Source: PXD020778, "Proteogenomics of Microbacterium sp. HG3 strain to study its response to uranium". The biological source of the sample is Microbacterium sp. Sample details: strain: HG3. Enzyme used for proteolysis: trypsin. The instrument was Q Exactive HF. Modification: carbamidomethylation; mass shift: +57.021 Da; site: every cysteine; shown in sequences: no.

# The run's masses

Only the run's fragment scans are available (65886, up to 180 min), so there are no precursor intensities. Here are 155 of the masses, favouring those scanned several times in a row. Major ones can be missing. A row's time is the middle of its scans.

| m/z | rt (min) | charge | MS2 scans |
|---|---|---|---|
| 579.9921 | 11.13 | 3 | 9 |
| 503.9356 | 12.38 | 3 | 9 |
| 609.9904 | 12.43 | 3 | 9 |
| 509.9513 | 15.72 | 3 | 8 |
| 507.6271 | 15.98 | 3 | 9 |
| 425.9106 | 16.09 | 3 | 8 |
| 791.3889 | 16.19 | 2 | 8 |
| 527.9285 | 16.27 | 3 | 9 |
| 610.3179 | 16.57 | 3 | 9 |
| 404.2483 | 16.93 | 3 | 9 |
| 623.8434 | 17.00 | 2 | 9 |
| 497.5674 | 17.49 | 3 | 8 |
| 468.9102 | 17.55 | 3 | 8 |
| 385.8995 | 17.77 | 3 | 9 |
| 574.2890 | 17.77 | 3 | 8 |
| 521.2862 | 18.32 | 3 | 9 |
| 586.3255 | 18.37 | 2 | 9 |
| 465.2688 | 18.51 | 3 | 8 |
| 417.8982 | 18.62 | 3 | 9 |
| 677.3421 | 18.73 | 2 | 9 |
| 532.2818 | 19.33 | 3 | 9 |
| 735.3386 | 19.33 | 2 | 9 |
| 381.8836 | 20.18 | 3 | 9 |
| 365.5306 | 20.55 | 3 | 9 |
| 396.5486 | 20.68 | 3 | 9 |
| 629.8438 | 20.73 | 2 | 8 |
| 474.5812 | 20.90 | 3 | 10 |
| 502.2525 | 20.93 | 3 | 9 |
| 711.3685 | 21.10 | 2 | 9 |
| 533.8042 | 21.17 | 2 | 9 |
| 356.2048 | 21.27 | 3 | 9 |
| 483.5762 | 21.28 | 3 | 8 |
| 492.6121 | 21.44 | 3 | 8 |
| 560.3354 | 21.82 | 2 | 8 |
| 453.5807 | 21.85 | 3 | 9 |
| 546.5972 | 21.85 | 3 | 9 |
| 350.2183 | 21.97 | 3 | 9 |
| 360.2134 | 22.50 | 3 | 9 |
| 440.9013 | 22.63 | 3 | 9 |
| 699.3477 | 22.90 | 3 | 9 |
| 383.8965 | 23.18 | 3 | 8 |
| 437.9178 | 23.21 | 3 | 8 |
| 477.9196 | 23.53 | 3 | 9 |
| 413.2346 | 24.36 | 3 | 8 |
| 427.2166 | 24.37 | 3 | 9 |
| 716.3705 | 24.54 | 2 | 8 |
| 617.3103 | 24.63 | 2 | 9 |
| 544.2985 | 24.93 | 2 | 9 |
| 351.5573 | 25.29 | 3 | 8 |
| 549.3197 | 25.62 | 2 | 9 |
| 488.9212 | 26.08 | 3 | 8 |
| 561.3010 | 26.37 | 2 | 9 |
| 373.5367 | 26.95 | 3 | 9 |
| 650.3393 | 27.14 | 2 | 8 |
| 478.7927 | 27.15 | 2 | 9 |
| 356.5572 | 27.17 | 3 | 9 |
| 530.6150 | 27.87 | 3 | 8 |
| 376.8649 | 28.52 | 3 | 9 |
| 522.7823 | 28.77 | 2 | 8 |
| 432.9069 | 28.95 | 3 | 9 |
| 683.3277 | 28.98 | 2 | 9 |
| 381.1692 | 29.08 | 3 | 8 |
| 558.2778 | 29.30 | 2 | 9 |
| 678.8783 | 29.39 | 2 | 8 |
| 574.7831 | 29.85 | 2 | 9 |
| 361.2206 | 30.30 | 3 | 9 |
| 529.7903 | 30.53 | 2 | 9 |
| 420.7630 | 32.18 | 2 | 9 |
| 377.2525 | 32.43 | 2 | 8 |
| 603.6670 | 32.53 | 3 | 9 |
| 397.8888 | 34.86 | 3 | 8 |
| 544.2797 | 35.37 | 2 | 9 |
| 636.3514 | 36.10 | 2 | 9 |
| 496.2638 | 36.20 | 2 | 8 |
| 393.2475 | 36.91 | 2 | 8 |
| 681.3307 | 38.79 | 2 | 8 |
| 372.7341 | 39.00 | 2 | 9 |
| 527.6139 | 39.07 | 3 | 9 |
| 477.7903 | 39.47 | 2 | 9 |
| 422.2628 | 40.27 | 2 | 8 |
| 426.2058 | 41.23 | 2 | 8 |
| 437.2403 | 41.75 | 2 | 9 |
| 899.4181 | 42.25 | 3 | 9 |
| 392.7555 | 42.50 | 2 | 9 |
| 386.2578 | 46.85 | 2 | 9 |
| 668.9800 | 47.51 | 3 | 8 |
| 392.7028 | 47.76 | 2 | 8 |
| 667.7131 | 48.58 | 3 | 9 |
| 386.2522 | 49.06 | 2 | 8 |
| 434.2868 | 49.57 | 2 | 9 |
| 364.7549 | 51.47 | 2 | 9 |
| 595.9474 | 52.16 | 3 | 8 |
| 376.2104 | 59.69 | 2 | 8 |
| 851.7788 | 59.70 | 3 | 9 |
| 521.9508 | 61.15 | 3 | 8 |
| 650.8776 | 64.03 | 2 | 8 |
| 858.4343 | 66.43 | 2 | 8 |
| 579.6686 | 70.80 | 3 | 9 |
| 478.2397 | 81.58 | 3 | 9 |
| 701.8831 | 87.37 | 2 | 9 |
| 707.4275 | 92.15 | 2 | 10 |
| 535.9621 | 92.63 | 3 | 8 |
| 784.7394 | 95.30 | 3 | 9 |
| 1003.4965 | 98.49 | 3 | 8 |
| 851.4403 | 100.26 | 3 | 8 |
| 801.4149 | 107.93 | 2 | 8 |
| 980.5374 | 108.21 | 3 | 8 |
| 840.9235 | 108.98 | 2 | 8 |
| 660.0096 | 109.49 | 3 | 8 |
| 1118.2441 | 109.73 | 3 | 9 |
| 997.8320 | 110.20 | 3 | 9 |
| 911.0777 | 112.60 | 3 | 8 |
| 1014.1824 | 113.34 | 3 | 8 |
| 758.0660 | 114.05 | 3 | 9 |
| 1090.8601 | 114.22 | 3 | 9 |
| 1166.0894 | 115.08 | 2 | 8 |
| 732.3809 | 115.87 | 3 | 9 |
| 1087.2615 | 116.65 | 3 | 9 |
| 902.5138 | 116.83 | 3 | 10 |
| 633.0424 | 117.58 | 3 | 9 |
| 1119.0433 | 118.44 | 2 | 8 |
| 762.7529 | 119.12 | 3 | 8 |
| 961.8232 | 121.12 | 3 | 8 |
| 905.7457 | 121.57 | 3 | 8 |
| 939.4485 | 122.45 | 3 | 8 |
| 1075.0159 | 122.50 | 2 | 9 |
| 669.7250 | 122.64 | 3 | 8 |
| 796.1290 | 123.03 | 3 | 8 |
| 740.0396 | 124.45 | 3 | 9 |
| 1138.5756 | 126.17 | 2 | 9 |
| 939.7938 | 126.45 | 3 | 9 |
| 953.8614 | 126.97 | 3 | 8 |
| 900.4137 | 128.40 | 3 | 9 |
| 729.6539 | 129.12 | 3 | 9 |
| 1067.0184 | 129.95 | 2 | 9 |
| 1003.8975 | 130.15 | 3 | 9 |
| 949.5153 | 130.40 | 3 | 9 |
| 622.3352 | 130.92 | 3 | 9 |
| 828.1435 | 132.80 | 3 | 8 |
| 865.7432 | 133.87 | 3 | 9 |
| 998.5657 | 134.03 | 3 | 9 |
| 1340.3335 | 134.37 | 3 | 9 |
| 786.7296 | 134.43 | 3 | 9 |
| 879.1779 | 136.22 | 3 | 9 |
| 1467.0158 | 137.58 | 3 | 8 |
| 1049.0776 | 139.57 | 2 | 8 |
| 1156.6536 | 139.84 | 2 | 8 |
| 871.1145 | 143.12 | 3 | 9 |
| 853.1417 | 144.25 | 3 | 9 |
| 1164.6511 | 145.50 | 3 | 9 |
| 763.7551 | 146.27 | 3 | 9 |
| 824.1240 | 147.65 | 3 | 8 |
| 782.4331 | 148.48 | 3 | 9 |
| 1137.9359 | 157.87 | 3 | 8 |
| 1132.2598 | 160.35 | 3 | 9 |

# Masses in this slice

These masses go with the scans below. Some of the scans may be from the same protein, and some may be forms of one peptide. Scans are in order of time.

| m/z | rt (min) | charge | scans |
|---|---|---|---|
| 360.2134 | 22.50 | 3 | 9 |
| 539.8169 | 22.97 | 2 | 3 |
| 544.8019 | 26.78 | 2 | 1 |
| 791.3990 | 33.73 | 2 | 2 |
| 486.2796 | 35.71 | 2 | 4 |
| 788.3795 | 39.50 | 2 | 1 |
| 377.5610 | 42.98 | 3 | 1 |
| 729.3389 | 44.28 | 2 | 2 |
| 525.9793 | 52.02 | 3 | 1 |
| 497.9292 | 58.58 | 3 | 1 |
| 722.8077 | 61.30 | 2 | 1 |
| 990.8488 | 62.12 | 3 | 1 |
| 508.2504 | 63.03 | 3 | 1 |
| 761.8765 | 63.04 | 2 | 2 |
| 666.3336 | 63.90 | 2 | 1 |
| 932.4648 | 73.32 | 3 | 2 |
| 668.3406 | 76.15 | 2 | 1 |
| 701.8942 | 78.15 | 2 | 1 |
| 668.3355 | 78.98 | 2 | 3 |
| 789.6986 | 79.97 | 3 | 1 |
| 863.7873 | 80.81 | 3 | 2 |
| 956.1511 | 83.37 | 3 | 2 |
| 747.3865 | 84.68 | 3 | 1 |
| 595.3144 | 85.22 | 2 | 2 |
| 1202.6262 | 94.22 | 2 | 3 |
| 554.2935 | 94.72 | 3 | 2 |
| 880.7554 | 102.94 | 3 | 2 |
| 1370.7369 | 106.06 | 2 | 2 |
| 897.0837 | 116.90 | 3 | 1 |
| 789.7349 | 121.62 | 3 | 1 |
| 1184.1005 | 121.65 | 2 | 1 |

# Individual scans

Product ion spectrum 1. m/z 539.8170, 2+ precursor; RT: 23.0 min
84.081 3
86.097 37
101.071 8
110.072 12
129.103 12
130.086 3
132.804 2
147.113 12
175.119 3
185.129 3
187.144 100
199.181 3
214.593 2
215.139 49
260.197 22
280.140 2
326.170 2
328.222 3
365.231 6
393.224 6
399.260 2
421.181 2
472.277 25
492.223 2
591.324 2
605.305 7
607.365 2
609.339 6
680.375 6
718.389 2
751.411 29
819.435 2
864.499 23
Candidates:
#1 TLIAAHPDLK 99%
Source protein: ABC transporter substrate-binding protein (NMQ05_16040, A0ACD4B5K0, Microbacterium maritypicum)
Fragment annotation:
84.081 K-NH3 immonium
86.097 L/I immonium
110.072 H immonium
129.103 y(1)-H2O
130.086 y(1)-NH3
147.113 y(1)
185.129 internal IA
187.144 a(2)
215.139 b(2)
260.197 y(2)
280.140 internal AAH
326.170 internal PDL
328.222 b(3)
393.224 internal IAAH
399.260 b(4)
421.181 internal AHPD
472.277 y(4)
591.324 y(5)-H2O
607.365 b(6)
609.339 y(5)
680.375 y(6)
751.411 y(7)
819.435 b(8)
864.499 y(8)

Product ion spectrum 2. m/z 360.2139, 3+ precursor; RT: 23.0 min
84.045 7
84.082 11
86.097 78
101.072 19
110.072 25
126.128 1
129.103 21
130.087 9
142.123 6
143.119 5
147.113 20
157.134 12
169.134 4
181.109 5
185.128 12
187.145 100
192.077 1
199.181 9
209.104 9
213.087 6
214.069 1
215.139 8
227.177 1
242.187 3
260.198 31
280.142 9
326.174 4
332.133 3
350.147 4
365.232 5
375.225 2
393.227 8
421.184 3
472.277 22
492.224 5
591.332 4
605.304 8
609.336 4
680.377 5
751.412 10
Same neutral mass as scan 1, in a different charge state and at about the same time. Recurring here: scan 1's b(2), y(1), y(2), y(4), y(5), y(6) and y(7).
Candidates:
#1 TLIAAHPDLK 99%
Source protein: ABC transporter substrate-binding protein (NMQ05_16040, A0ACD4B5K0, Microbacterium maritypicum)
Fragment annotation:
84.082 K-NH3 immonium
86.097 L/I immonium
110.072 H immonium
129.103 y(1)-H2O
130.087 y(1)-NH3
147.113 y(1)
157.134 internal IA-CO
181.109 internal AH-CO
185.128 internal IA
187.145 a(2)
199.181 internal LI-CO
209.104 internal AH
213.087 internal PD
215.139 b(2)
227.177 internal LI
242.187 y(2)-H2O
260.198 y(2)
280.142 internal AAH
326.174 internal PDL
350.147 internal HPD
375.225 y(3)
393.227 internal IAAH
421.184 internal AHPD
472.277 y(4)
591.332 y(5)-H2O
609.336 y(5)
680.377 y(6)
751.412 y(7)

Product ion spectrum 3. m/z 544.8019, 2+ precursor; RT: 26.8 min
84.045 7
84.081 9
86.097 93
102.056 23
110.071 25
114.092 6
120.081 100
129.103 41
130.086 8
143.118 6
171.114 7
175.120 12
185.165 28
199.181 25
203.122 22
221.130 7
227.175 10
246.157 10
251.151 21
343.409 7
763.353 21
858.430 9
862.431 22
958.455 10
Candidates:
#1 LLVAETTDAR 90%
Fragment annotation:
84.045 E-H2O immonium
86.097 L/I immonium
102.056 E immonium
175.120 y(1)
199.181 a(2)
227.175 b(2)
246.157 y(2)
763.353 y(7)
862.431 y(8)

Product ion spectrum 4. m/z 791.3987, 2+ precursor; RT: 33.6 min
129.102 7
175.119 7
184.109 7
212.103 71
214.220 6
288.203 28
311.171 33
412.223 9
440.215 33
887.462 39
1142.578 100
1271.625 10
Candidates:
#1 PNVEPSAPASAASDLR 90%
Fragment annotation:
175.119 y(1)
184.109 a(2)
212.103 b(2)
288.203 y(2)
311.171 b(3)
440.215 b(4)
887.462 y(9)
1142.578 y(12)
1271.625 y(13)

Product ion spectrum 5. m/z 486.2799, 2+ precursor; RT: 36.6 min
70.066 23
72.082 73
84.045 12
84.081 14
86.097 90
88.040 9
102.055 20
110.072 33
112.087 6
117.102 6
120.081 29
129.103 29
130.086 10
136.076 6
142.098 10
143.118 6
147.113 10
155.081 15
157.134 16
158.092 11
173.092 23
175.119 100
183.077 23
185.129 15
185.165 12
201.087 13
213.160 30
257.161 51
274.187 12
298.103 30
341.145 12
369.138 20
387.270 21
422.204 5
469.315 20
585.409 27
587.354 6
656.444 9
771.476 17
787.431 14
Candidates:
#1 EADAVVLVR 99%
Fragment annotation:
72.082 V immonium
84.045 E-H2O immonium
86.097 L/I immonium
88.040 D immonium
102.055 a(1)
112.087 R-NH3 immonium
158.092 y(1)-NH3
173.092 a(2)
175.119 y(1)
183.077 b(2)-H2O
185.165 internal VL-CO
201.087 b(2)
213.160 internal VL
257.161 y(2)-NH3
274.187 y(2)
298.103 b(3)-H2O
369.138 b(4)-H2O
387.270 y(3)
469.315 y(4)-NH3
585.409 y(5)
656.444 y(6)
771.476 y(7)

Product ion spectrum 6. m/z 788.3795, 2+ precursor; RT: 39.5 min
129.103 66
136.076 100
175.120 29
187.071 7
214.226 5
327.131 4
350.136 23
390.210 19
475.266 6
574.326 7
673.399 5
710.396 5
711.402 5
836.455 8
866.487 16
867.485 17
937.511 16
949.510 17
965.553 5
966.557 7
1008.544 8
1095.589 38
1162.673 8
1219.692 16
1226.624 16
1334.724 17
Candidates:
#1 DAYMSATYVVGKDR 99%
Fragment annotation:
136.076 Y immonium
175.120 y(1)
187.071 b(2)
350.136 b(3)
475.266 y(4)
574.326 y(5)
673.399 y(6)
836.455 y(7)
937.511 y(8)
1008.544 y(9)
1095.589 y(10)
1226.624 y(11)

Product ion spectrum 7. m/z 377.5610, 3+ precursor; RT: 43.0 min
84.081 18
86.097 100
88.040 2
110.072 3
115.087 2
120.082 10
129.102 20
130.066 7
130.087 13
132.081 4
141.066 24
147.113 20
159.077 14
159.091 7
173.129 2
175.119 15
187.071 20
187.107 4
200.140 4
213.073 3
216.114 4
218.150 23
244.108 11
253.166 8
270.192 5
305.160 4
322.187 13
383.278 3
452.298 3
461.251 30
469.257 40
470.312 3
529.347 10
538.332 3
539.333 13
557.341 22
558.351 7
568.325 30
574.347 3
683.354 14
Candidates:
#1 LRLSSIGWAK 99%
Fragment annotation:
84.081 K-NH3 immonium
86.097 L/I immonium
129.102 y(1)-H2O
130.087 y(1)-NH3
147.113 y(1)
159.091 W immonium
200.140 y(2)-H2O
216.114 internal GW-CO
218.150 y(2)
244.108 internal GW
253.166 b(2)-NH3
270.192 b(2)
383.278 b(3)
452.298 b(4)-H2O
461.251 y(4)
470.312 b(4)
529.347 a(5)
539.333 b(5)-H2O
557.341 b(5)

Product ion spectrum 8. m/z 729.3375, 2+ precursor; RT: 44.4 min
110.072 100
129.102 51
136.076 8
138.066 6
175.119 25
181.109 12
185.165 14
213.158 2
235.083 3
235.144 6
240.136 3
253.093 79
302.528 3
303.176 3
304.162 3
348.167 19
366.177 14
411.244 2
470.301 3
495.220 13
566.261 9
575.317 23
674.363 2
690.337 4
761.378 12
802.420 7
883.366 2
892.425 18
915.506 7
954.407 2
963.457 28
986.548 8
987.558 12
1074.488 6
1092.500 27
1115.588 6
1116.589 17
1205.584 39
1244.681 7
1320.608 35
Candidates:
#1 HDLEAMADAVTER 99%
Fragment annotation:
110.072 H immonium
175.119 y(1)
235.083 b(2)-H2O
253.093 b(2)
304.162 y(2)
348.167 b(3)-H2O
366.177 b(3)
495.220 b(4)
566.261 b(5)
575.317 y(5)
690.337 y(6)
761.378 y(7)
883.366 b(8)
892.425 y(8)
954.407 b(9)
963.457 y(9)
1074.488 y(10)-H2O
1092.500 y(10)
1205.584 y(11)
1320.608 y(12)

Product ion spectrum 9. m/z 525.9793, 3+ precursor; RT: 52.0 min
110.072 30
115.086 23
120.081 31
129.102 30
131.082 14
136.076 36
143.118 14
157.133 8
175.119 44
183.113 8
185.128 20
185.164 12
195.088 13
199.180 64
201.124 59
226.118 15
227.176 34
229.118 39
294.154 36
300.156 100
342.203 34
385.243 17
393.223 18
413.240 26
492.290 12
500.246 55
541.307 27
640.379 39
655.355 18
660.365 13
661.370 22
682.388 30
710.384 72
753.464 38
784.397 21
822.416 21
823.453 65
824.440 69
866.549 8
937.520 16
Candidates:
#1 DRDLPIIIVGHVTK 90%
Source protein: DNA repair protein RadA (radA, A0A4Y4B900, Microbacterium maritypicum)
Fragment annotation:
110.072 H immonium
129.102 y(1)-H2O
294.154 internal VGH
393.223 internal VGHV
500.246 b(4)
541.307 y(5)
640.379 y(6)
682.388 a(6)
710.384 b(6)
753.464 y(7)
866.549 y(8)

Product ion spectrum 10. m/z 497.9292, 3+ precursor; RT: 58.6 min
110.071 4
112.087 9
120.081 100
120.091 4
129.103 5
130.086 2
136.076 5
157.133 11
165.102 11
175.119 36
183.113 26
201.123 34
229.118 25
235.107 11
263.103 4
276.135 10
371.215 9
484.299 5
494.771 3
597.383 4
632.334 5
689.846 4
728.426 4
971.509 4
Candidates:
#1 LDFQNEMLLGRR 90%
Source protein: DUF917 domain-containing protein (NMQ05_01570, A0ACD4B6C6, Microbacterium maritypicum)
Fragment annotation:
112.087 R-NH3 immonium
120.081 F immonium
175.119 y(1)
201.123 a(2)
229.118 b(2)
235.107 internal DF-CO
263.103 internal DF
276.135 internal FQ
371.215 y(3)-NH3
484.299 y(4)-NH3
494.771 y(8)++
597.383 y(5)-NH3
632.334 y(10)++
689.846 y(11)++
728.426 y(6)-NH3
971.509 y(8)-NH3

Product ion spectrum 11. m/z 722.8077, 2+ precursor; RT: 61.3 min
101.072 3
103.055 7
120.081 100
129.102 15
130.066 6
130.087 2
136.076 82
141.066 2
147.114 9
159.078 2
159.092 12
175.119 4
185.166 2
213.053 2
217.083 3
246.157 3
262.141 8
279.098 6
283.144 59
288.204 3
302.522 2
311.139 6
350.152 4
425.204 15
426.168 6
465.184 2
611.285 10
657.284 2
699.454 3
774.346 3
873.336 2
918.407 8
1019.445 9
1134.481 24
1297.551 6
Candidates:
#1 FYDTGSYWYDK 99%
Source protein: ABC transporter substrate-binding protein (NMQ05_16040, A0ACD4B5K0, Microbacterium maritypicum)
Fragment annotation:
120.081 F immonium
129.102 y(1)-H2O
130.087 y(1)-NH3
136.076 Y immonium
141.066 internal TG-H2O
147.114 y(1)
159.078 internal TG
159.092 W immonium
217.083 internal DT
262.141 y(2)
279.098 internal YD
283.144 a(2)
311.139 b(2)
350.152 internal YW
425.204 y(3)
426.168 b(3)
611.285 y(4)
774.346 y(5)
918.407 y(7)
1019.445 y(8)
1134.481 y(9)
1297.551 y(10)

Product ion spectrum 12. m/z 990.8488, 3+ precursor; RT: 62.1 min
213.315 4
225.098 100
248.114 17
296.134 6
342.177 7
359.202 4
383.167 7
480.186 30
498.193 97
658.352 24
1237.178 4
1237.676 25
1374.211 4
Candidates:
#1 HSASDPAAAVIASAADSPRPVVIEPTTPSR 60%
Fragment annotation:
225.098 b(2)
296.134 b(3)
342.177 y(3)-NH3
359.202 y(3)
383.167 b(4)
480.186 b(5)-H2O
498.193 b(5)
658.352 y(6)
1237.178 y(25)++

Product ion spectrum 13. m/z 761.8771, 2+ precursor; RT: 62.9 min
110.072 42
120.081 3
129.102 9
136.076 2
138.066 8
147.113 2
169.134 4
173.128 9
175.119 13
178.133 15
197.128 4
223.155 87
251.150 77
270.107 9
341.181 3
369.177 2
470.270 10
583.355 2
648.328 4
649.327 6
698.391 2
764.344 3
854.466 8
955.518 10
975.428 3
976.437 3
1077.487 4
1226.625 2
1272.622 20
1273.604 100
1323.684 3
Candidates:
#1 HLPVTPDDTWWR 90%
Source protein: NH(3)-dependent NAD(+) synthetase (nadE, A0AAJ6APX8, Microbacterium maritypicum)
Fragment annotation:
110.072 H immonium
169.134 internal PV-CO
175.119 y(1)
197.128 internal PV
223.155 a(2)
251.150 b(2)
648.328 y(4)
975.428 y(7)
976.437 y(7) M+1
1272.622 y(10)
Probable co-eluting peptide: SLPGDVTGVDLPPTR (2+, m/z 762.41): y(4) 470.270, y(5) 583.355, y(9) 955.518, y(13) 1323.684

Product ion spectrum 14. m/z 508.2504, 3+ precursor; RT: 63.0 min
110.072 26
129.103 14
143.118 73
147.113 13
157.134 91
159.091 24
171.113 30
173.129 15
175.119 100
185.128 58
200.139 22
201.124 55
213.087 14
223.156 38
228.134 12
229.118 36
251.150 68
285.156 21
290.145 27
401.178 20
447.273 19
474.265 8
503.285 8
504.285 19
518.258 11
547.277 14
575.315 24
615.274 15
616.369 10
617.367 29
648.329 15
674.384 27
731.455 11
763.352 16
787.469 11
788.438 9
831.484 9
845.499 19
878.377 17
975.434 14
Same neutral mass as scan 13, in a different charge state and at about the same time. Shared peaks include scan 13's b(2), y(1), y(4) and y(7).
Candidates:
#1 HLPVTPDDTWWR 90%
Source protein: NH(3)-dependent NAD(+) synthetase (nadE, A0AAJ6APX8, Microbacterium maritypicum)
Fragment annotation:
110.072 H immonium
159.091 W immonium
175.119 y(1)
223.156 a(2)
251.150 b(2)
447.273 b(4)
547.277 y(3)
648.329 y(4)
763.352 y(5)
878.377 y(6)
975.434 y(7)

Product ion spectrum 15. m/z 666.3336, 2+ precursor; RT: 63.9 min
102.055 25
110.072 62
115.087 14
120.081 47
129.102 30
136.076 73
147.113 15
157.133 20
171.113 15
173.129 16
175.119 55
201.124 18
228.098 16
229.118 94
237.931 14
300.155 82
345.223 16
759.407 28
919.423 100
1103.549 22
Candidates:
#1 IDALCADLDAVR 99%
Source protein: DUF917 domain-containing protein (NMQ05_01570, A0ACD4B6C6, Microbacterium maritypicum)
Fragment annotation:
171.113 internal AV
175.119 y(1)
201.124 a(2)
229.118 b(2)
300.155 b(3)
345.223 y(3)
919.423 y(8)
1103.549 y(10)

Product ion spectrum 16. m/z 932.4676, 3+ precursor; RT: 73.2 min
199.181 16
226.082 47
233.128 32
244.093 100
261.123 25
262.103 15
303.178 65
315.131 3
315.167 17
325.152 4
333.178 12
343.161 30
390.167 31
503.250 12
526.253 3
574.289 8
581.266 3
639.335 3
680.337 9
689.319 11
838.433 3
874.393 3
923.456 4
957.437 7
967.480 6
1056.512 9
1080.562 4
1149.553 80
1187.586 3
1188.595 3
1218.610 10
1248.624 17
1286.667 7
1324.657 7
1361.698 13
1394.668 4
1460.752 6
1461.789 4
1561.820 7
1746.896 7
Candidates:
#1 SSSVPYELADGGATVLVPEKDVYDQR 90%
Source protein: Flagellar M-ring protein FliF (fliF, A0ACD4B8T8, Microbacterium maritypicum)
Fragment annotation:
233.128 internal PY-CO
244.093 b(3)-H2O
261.123 internal PY
262.103 b(3)
303.178 y(2)
343.161 b(4)-H2O
390.167 internal PYE
503.250 internal PYEL
574.289 internal PYELA
581.266 y(4)
680.337 y(5)
923.456 y(7)
1149.553 y(9)
1248.624 y(10)
1361.698 y(11)
1561.820 y(13)
1746.896 y(16)
Probable co-eluting peptide: IIDQANELEAQITDYK (2+, m/z 932.47): y(4) 526.253, y(5) 639.335, y(7) 838.433, y(9) 1080.562, y(12) 1394.668

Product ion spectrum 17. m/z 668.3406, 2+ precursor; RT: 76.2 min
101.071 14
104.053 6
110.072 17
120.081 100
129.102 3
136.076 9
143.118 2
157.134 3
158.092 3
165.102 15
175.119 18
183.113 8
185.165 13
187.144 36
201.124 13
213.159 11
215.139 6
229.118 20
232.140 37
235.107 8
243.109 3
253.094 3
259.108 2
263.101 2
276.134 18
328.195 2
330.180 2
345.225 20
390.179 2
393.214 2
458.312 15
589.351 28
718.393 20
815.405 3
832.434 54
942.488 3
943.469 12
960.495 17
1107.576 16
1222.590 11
Candidates:
#1 LDFQNEMLLGR 99%
Source protein: DUF917 domain-containing protein (NMQ05_01570, A0ACD4B6C6, Microbacterium maritypicum)
Fragment annotation:
101.071 Q immonium
104.053 M immonium
120.081 F immonium
158.092 y(1)-NH3
175.119 y(1)
201.124 a(2)
229.118 b(2)
232.140 y(2)
235.107 internal DF-CO
243.109 internal QN
263.101 internal DF
276.134 internal FQ
328.195 y(3)-NH3
345.225 y(3)
390.179 internal FQN
458.312 y(4)
589.351 y(5)
718.393 y(6)
815.405 y(7)-NH3
832.434 y(7)
942.488 y(8)-H2O
943.469 y(8)-NH3
960.495 y(8)
1222.590 y(10)

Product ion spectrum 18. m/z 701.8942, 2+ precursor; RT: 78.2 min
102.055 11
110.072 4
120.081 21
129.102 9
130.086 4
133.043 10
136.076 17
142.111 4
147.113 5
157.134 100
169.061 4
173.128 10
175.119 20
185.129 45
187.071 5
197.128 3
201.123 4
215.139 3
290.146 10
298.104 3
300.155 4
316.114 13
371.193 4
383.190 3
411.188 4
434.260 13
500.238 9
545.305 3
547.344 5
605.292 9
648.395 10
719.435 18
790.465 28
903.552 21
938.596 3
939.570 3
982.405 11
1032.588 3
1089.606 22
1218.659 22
Candidates:
#1 AIEGELAATISSIK 99%
Source protein: Flagellar M-ring protein FliF (fliF, A0ACD4B8T8, Microbacterium maritypicum)
Fragment annotation:
102.055 E immonium
129.102 y(1)-H2O
130.086 y(1)-NH3
147.113 y(1)
157.134 a(2)
169.061 internal EG-H2O
173.128 internal IS-CO
185.129 b(2)
187.071 internal EG
197.128 internal TI-H2O
201.123 internal IS
215.139 internal TI
298.104 internal EGE-H2O
300.155 internal IEG
316.114 internal EGE
371.193 b(4)
434.260 y(4)
500.238 b(5)
545.305 y(11)++
547.344 y(5)
648.395 y(6)
719.435 y(7)
790.465 y(8)
903.552 y(9)
1032.588 y(10)
1089.606 y(11)
1218.659 y(12)

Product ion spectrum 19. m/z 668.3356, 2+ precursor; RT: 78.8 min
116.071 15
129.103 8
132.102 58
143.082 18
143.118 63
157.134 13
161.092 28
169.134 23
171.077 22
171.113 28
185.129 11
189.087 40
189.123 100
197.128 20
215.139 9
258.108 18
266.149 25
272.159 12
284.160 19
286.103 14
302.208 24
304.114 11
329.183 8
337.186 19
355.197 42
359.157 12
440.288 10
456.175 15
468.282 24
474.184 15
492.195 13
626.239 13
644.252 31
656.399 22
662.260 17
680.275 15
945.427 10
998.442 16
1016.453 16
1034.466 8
Candidates:
#1 STSTDSTPVSAIGL 90%
Source protein: DivIVA domain-containing protein (NMQ05_07210, A0ACD4B9V8, Microbacterium maritypicum)
Fragment annotation:
132.102 y(1)
157.134 internal AI-CO
161.092 a(2)
169.134 internal PV-CO
171.077 b(2)-H2O
171.113 y(2)-H2O
185.129 internal AI
189.087 b(2)
189.123 y(2)
197.128 internal PV
258.108 b(3)-H2O
266.149 internal PVS-H2O
272.159 internal SAI
284.160 internal PVS
286.103 internal STD-H2O
302.208 y(3)
304.114 internal STD
329.183 internal SAIG
355.197 internal PVSA
359.157 b(4)-H2O
468.282 internal PVSAI
474.184 b(5)-H2O
492.195 b(5)
656.399 y(7)
662.260 b(7)-H2O
680.275 b(7)
1016.453 b(11)-H2O
1034.466 b(11)

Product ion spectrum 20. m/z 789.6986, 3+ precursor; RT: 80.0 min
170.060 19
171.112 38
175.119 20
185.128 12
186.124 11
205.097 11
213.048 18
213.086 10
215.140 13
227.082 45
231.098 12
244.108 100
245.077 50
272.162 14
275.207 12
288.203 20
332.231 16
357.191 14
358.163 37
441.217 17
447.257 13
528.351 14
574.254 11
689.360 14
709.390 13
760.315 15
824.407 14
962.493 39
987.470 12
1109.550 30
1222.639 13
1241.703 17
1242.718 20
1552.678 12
Candidates:
#1 WGITPPYTDADYYDYVDGKK 90%
Fragment annotation:
244.108 b(2)
272.162 internal GIT
275.207 y(2)
332.231 y(3)
357.191 b(3)
447.257 y(4)
574.254 internal PPYTD
709.390 y(6)
824.407 y(7)
987.470 y(8)
1552.678 y(13)

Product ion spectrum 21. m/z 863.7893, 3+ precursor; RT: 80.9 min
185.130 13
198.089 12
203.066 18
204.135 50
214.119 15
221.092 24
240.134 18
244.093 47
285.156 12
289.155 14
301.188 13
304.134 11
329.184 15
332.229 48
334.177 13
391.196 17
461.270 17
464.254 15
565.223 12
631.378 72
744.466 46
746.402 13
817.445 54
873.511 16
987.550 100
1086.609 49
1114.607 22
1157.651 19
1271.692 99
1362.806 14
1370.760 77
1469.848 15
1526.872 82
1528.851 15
Candidates:
#1 GIYGTNEGSAIGVVNAVNELGLEKGK 99%
Source protein: ABC transporter substrate-binding protein (NMQ05_16040, A0ACD4B5K0, Microbacterium maritypicum)
Fragment annotation:
185.130 internal AI
204.135 y(2)
214.119 internal VN
221.092 internal YG
244.093 internal NE
285.156 internal VNA
329.184 internal GSAI
332.229 y(3)
334.177 b(3)
391.196 b(4)
461.270 y(4)
631.378 y(6)
744.466 y(7)
873.511 y(8)
987.550 y(9)
1086.609 y(10)
1157.651 y(11)
1271.692 y(12)
1370.760 y(13)
1469.848 y(14)
1526.872 y(15)

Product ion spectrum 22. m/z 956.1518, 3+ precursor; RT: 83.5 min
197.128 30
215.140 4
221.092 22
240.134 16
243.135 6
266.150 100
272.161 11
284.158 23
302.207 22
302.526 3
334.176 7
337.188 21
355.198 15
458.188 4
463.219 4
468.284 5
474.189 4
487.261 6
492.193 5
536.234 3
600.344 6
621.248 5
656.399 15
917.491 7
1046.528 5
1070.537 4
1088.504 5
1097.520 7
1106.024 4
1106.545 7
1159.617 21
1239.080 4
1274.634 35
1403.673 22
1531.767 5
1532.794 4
Candidates:
#1 GYIEGQLRELDEKSTSTDSTPVSAIGL 90%
Source protein: DivIVA domain-containing protein (NMQ05_07210, A0ACD4B9V8, Microbacterium maritypicum)
Fragment annotation:
221.092 b(2)
266.150 internal PVS-H2O
272.161 internal SAI
284.158 internal PVS
302.207 y(3)
334.176 b(3)
355.198 internal PVSA
463.219 b(4)
468.284 internal PVSAI
656.399 y(7)
917.491 b(8)
1046.528 b(9)
1097.520 b(20)-NH3++
1106.024 b(20)++
1159.617 b(10)
1239.080 b(23)-NH3++
1274.634 b(11)
1403.673 b(12)
1531.767 b(13)

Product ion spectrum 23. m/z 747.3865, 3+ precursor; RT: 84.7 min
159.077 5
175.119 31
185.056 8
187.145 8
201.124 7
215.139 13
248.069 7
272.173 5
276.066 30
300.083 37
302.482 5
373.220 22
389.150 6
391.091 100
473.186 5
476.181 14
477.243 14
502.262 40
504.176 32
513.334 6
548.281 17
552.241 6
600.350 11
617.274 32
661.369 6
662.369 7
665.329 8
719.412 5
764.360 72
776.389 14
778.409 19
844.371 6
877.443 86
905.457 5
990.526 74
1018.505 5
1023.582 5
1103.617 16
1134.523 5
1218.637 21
Candidates:
#1 GHDEILLLTLDNGADLASTNR picked at isotope +2 85%
Fragment annotation:
175.119 y(1)
477.243 y(4)
548.281 y(5)
552.241 b(5)
661.369 y(6)
662.369 y(6) M+1
665.329 b(6)
776.389 y(7)
778.409 b(7)
1018.505 y(10)

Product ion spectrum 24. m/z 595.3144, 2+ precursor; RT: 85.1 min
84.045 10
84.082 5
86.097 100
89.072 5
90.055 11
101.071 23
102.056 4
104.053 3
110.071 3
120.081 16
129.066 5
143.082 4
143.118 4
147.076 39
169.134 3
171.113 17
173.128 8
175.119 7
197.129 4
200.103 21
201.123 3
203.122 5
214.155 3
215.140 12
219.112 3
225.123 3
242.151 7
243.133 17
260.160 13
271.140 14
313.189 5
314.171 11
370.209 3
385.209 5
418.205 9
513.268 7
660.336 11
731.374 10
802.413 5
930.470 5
Candidates:
#1 LEAAQFAAQLGA 99%
Fragment annotation:
84.045 E-H2O immonium
86.097 L/I immonium
90.055 y(1)
101.071 Q immonium
102.056 E immonium
120.081 F immonium
129.066 y(2)-H2O
143.082 internal AA
143.118 internal LG-CO
147.076 y(2)
171.113 internal LG
200.103 internal AQ
215.140 a(2)
219.112 internal FA
225.123 b(2)-H2O
242.151 y(3)-H2O
243.133 b(2)
260.160 y(3)
271.140 internal AAQ
313.189 internal AQL
314.171 b(3)
370.209 y(4)-H2O
385.209 b(4)
513.268 b(5)
660.336 b(6)
731.374 b(7)
802.413 b(8)
930.470 b(9)

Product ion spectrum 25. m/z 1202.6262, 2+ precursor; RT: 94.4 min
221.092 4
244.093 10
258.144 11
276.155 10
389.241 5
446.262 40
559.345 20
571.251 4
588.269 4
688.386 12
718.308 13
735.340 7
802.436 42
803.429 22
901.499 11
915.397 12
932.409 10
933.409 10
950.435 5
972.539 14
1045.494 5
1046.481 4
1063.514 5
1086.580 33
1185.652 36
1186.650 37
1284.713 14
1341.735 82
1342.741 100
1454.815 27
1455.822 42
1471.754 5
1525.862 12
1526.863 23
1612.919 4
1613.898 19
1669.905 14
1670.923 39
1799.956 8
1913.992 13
Relative to scan 21, the neutral mass is about 185.11 Da lighter. Shifted by that mass: that scan's y(4) to 276.155 (y(2) here), y(6) to 446.262 (y(4) here), y(7) to 559.345 (y(5) here), y(8) to 688.386 (y(6) here), y(9) to 802.436 (y(7) here).
Candidates:
#1 GIYGTNEGSAIGVVNAVNELGLEK 99%
Source protein: ABC transporter substrate-binding protein (NMQ05_16040, A0ACD4B5K0, Microbacterium maritypicum)
Fragment annotation:
221.092 internal YG
244.093 internal NE
258.144 y(2)-H2O
276.155 y(2)
389.241 y(3)
446.262 y(4)
559.345 y(5)
588.269 b(6)-H2O
688.386 y(6)
718.308 b(7)-NH3
735.340 b(7)
802.436 y(7)
901.499 y(8)
932.409 b(10)-H2O
933.409 b(10)-NH3
950.435 b(10)
972.539 y(9)
1045.494 b(11)-H2O
1046.481 b(11)-NH3
1063.514 b(11)
1086.580 y(10)
1185.652 y(11)
1186.650 y(11) M+1
1284.713 y(12)
1341.735 y(13)
1342.741 y(13) M+1
1454.815 y(14)
1455.822 y(14) M+1
1525.862 y(15)
1612.919 y(16)
1669.905 y(17)

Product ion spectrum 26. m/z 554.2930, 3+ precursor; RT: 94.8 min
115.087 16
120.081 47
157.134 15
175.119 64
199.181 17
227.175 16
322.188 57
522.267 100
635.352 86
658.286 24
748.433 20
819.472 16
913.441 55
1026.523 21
Candidates:
#1 EQRDEIAALIAEFR 99%
Source protein: DUF3516 domain-containing protein (F6W70_11165, A0AAD3X240, Microbacterium maritypicum)
Fragment annotation:
120.081 F immonium
175.119 y(1)
199.181 internal LI-CO
227.175 internal LI
322.188 y(2)
522.267 y(4)
635.352 y(5)
658.286 b(5)
748.433 y(6)
819.472 y(7)
913.441 b(8)
1026.523 b(9)

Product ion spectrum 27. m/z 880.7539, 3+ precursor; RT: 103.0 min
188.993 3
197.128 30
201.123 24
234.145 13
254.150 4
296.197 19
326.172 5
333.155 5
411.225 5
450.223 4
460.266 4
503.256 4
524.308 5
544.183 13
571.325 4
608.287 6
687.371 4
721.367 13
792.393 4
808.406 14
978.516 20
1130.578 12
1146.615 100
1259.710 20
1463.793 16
Candidates:
#1 DIPVVYFDAPCNGDVGLSLSATDSK 90%
Source protein: ABC transporter substrate-binding protein (NMQ05_16040, A0ACD4B5K0, Microbacterium maritypicum)
Fragment annotation:
201.123 a(2)
234.145 y(2)
296.197 internal PVV
326.172 b(3)
450.223 y(4)
524.308 b(5)
544.183 internal PCNGD
608.287 y(6)
687.371 b(6)
721.367 y(7)
808.406 y(8)
978.516 y(10)

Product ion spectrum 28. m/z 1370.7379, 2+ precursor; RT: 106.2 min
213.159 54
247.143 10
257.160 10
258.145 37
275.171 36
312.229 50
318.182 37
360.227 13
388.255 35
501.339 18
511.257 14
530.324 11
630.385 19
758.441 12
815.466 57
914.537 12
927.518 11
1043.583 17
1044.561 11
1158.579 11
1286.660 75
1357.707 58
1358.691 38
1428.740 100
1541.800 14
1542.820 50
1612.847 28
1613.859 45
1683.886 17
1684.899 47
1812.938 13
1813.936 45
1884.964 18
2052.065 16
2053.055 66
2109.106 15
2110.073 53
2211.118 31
Candidates: unassigned
Some peaks fit a peptide that may have been co-isolated: VIVFATGPAAEAAIAAGADEVGGAELIQK (2+, m/z 1370.23): b(2) 213.159, y(2) 275.171, b(3) 312.229, y(3) 388.255, y(4) 501.339, y(5) 630.385, y(7) 758.441, y(8) 815.466, y(13) 1286.660, y(15) 1428.740, y(17) 1612.847, y(18) 1683.886, y(19) 1812.938, y(22) 2052.065, b(24) 2110.073

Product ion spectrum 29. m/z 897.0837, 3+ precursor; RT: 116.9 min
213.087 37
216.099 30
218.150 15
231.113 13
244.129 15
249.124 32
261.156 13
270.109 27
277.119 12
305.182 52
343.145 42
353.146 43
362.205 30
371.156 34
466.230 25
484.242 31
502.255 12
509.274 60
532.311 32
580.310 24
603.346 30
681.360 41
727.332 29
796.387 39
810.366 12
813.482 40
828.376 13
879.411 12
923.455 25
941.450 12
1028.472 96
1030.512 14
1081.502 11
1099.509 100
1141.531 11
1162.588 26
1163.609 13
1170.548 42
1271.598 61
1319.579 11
Candidates:
#1 EGTTIDGATLAECVTAAMTDTAGFSAK 99%
Fragment annotation:
218.150 y(2)
244.129 internal TAA
270.109 b(3)-H2O
305.182 y(3)
371.156 b(4)-H2O
484.242 b(5)-H2O
502.255 b(5)
509.274 y(5)
580.310 y(6)
681.360 y(7)
727.332 b(8)-H2O
796.387 y(8)
828.376 b(9)-H2O
941.450 b(10)-H2O
1028.472 y(10)
1030.512 b(11)
1081.502 y(11)-H2O
1099.509 y(11)
1141.531 b(12)-H2O
1170.548 y(12)
1271.598 y(13)
1319.579 b(13)
Probable co-eluting peptide: EFFGTSQLSQFMDQNNPLAGLTNK (3+, m/z 896.43): y(2) 261.156, b(2) 277.119, y(3) 362.205, y(5) 532.311, y(6) 603.346, y(8) 813.482

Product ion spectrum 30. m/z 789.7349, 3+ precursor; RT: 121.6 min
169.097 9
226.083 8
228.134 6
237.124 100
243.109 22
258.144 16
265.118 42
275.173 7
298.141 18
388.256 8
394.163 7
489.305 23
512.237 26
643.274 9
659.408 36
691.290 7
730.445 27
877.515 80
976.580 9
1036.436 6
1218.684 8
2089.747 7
Candidates:
#1 TYEPAEVDMINQVFAGLTLQK 99%
Fragment annotation:
169.097 internal PA
228.134 internal IN
237.124 a(2)
243.109 internal NQ
258.144 y(2)-NH3
265.118 b(2)
275.173 y(2)
298.141 internal EPA
388.256 y(3)
394.163 b(3)
489.305 y(4)
512.237 internal PAEVD
643.274 internal PAEVDM
659.408 y(6)
691.290 b(6)
730.445 y(7)
877.515 y(8)
976.580 y(9)
1036.436 b(9)
1218.684 y(11)

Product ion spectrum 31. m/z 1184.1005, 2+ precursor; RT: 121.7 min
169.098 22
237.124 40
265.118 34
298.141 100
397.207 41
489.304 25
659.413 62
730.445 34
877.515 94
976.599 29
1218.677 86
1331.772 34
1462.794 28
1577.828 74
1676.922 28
Same neutral mass as scan 30, in a different charge state and at about the same time. Shared peaks include scan 30's b(2), y(4), y(6), y(7), y(8), y(9) and y(11).
Candidates:
#1 TYEPAEVDMINQVFAGLTLQK 99%
Fragment annotation:
169.098 internal PA
237.124 a(2)
265.118 b(2)
298.141 internal EPA
397.207 internal PAEV
489.304 y(4)
659.413 y(6)
730.445 y(7)
877.515 y(8)
976.599 y(9)
1218.677 y(11)
1331.772 y(12)
1462.794 y(13)
1577.828 y(14)
1676.922 y(15)

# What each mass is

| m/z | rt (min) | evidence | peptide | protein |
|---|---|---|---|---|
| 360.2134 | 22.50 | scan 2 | TLIAAHPDLK | ABC transporter substrate-binding protein (A0ACD4B5K0) |
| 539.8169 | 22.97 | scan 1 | TLIAAHPDLK | ABC transporter substrate-binding protein (A0ACD4B5K0) |
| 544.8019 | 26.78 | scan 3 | LLVAETTDAR | - |
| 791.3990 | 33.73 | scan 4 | PNVEPSAPASAASDLR | - |
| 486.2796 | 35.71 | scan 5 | EADAVVLVR | - |
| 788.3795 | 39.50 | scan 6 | DAYMSATYVVGKDR | - |
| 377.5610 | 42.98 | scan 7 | LRLSSIGWAK | - |
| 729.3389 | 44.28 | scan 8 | HDLEAMADAVTER | - |
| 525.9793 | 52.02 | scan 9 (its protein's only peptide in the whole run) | DRDLPIIIVGHVTK | radA (rests on one peptide) |
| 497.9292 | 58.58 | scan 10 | LDFQNEMLLGRR | DUF917 domain-containing protein (A0ACD4B6C6) |
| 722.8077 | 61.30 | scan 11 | FYDTGSYWYDK | ABC transporter substrate-binding protein (A0ACD4B5K0) |
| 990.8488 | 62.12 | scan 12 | HSASDPAAAVIASAADSPRPVVIEPTTPSR (uncertain) | - |
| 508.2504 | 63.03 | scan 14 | HLPVTPDDTWWR | nadE |
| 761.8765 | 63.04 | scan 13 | HLPVTPDDTWWR | nadE |
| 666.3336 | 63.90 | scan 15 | IDALCADLDAVR | DUF917 domain-containing protein (A0ACD4B6C6) |
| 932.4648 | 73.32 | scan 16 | SSSVPYELADGGATVLVPEKDVYDQR | fliF |
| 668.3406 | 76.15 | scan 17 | LDFQNEMLLGR | DUF917 domain-containing protein (A0ACD4B6C6) |
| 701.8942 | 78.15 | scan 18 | AIEGELAATISSIK | fliF |
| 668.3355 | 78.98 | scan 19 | STSTDSTPVSAIGL | DivIVA domain-containing protein (A0ACD4B9V8) |
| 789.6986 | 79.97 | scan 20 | WGITPPYTDADYYDYVDGKK | - |
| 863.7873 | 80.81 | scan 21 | GIYGTNEGSAIGVVNAVNELGLEKGK | ABC transporter substrate-binding protein (A0ACD4B5K0) |
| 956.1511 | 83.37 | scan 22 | GYIEGQLRELDEKSTSTDSTPVSAIGL | DivIVA domain-containing protein (A0ACD4B9V8) |
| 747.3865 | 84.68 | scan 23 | GHDEILLLTLDNGADLASTNR picked at isotope +2 | - |
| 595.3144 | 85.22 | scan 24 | LEAAQFAAQLGA | - |
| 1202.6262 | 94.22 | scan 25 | GIYGTNEGSAIGVVNAVNELGLEK | ABC transporter substrate-binding protein (A0ACD4B5K0) |
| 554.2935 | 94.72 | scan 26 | EQRDEIAALIAEFR | DUF3516 domain-containing protein (A0AAD3X240) |
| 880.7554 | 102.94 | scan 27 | DIPVVYFDAPCNGDVGLSLSATDSK | ABC transporter substrate-binding protein (A0ACD4B5K0) |
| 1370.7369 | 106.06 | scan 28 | unassigned | - |
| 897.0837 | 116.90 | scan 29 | EGTTIDGATLAECVTAAMTDTAGFSAK | - |
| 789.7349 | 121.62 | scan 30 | TYEPAEVDMINQVFAGLTLQK | - |
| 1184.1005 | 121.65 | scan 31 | TYEPAEVDMINQVFAGLTLQK | - |

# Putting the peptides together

- Scans 1, 2, 11, 21, 25 and 27: 5 peptides of ABC transporter substrate-binding protein (NMQ05_16040, A0ACD4B5K0, Microbacterium maritypicum). These scans cover residues 126-150, 221-256 and 308-318 of its 332 residues.
- Scans 10, 15 and 17: 3 peptides of DUF917 domain-containing protein (NMQ05_01570, A0ACD4B6C6, Microbacterium maritypicum). These scans cover residues 238-249 and 286-297 of its 382 residues.
- Scans 16 and 18: 2 peptides of Flagellar M-ring protein FliF (fliF, A0ACD4B8T8, Microbacterium maritypicum). These scans cover residues 71-96 and 134-147 of its 540 residues.
- Scans 19 and 22: 2 peptides of DivIVA domain-containing protein (NMQ05_07210, A0ACD4B9V8, Microbacterium maritypicum). These scans cover residues 172-198 of its 198 residues.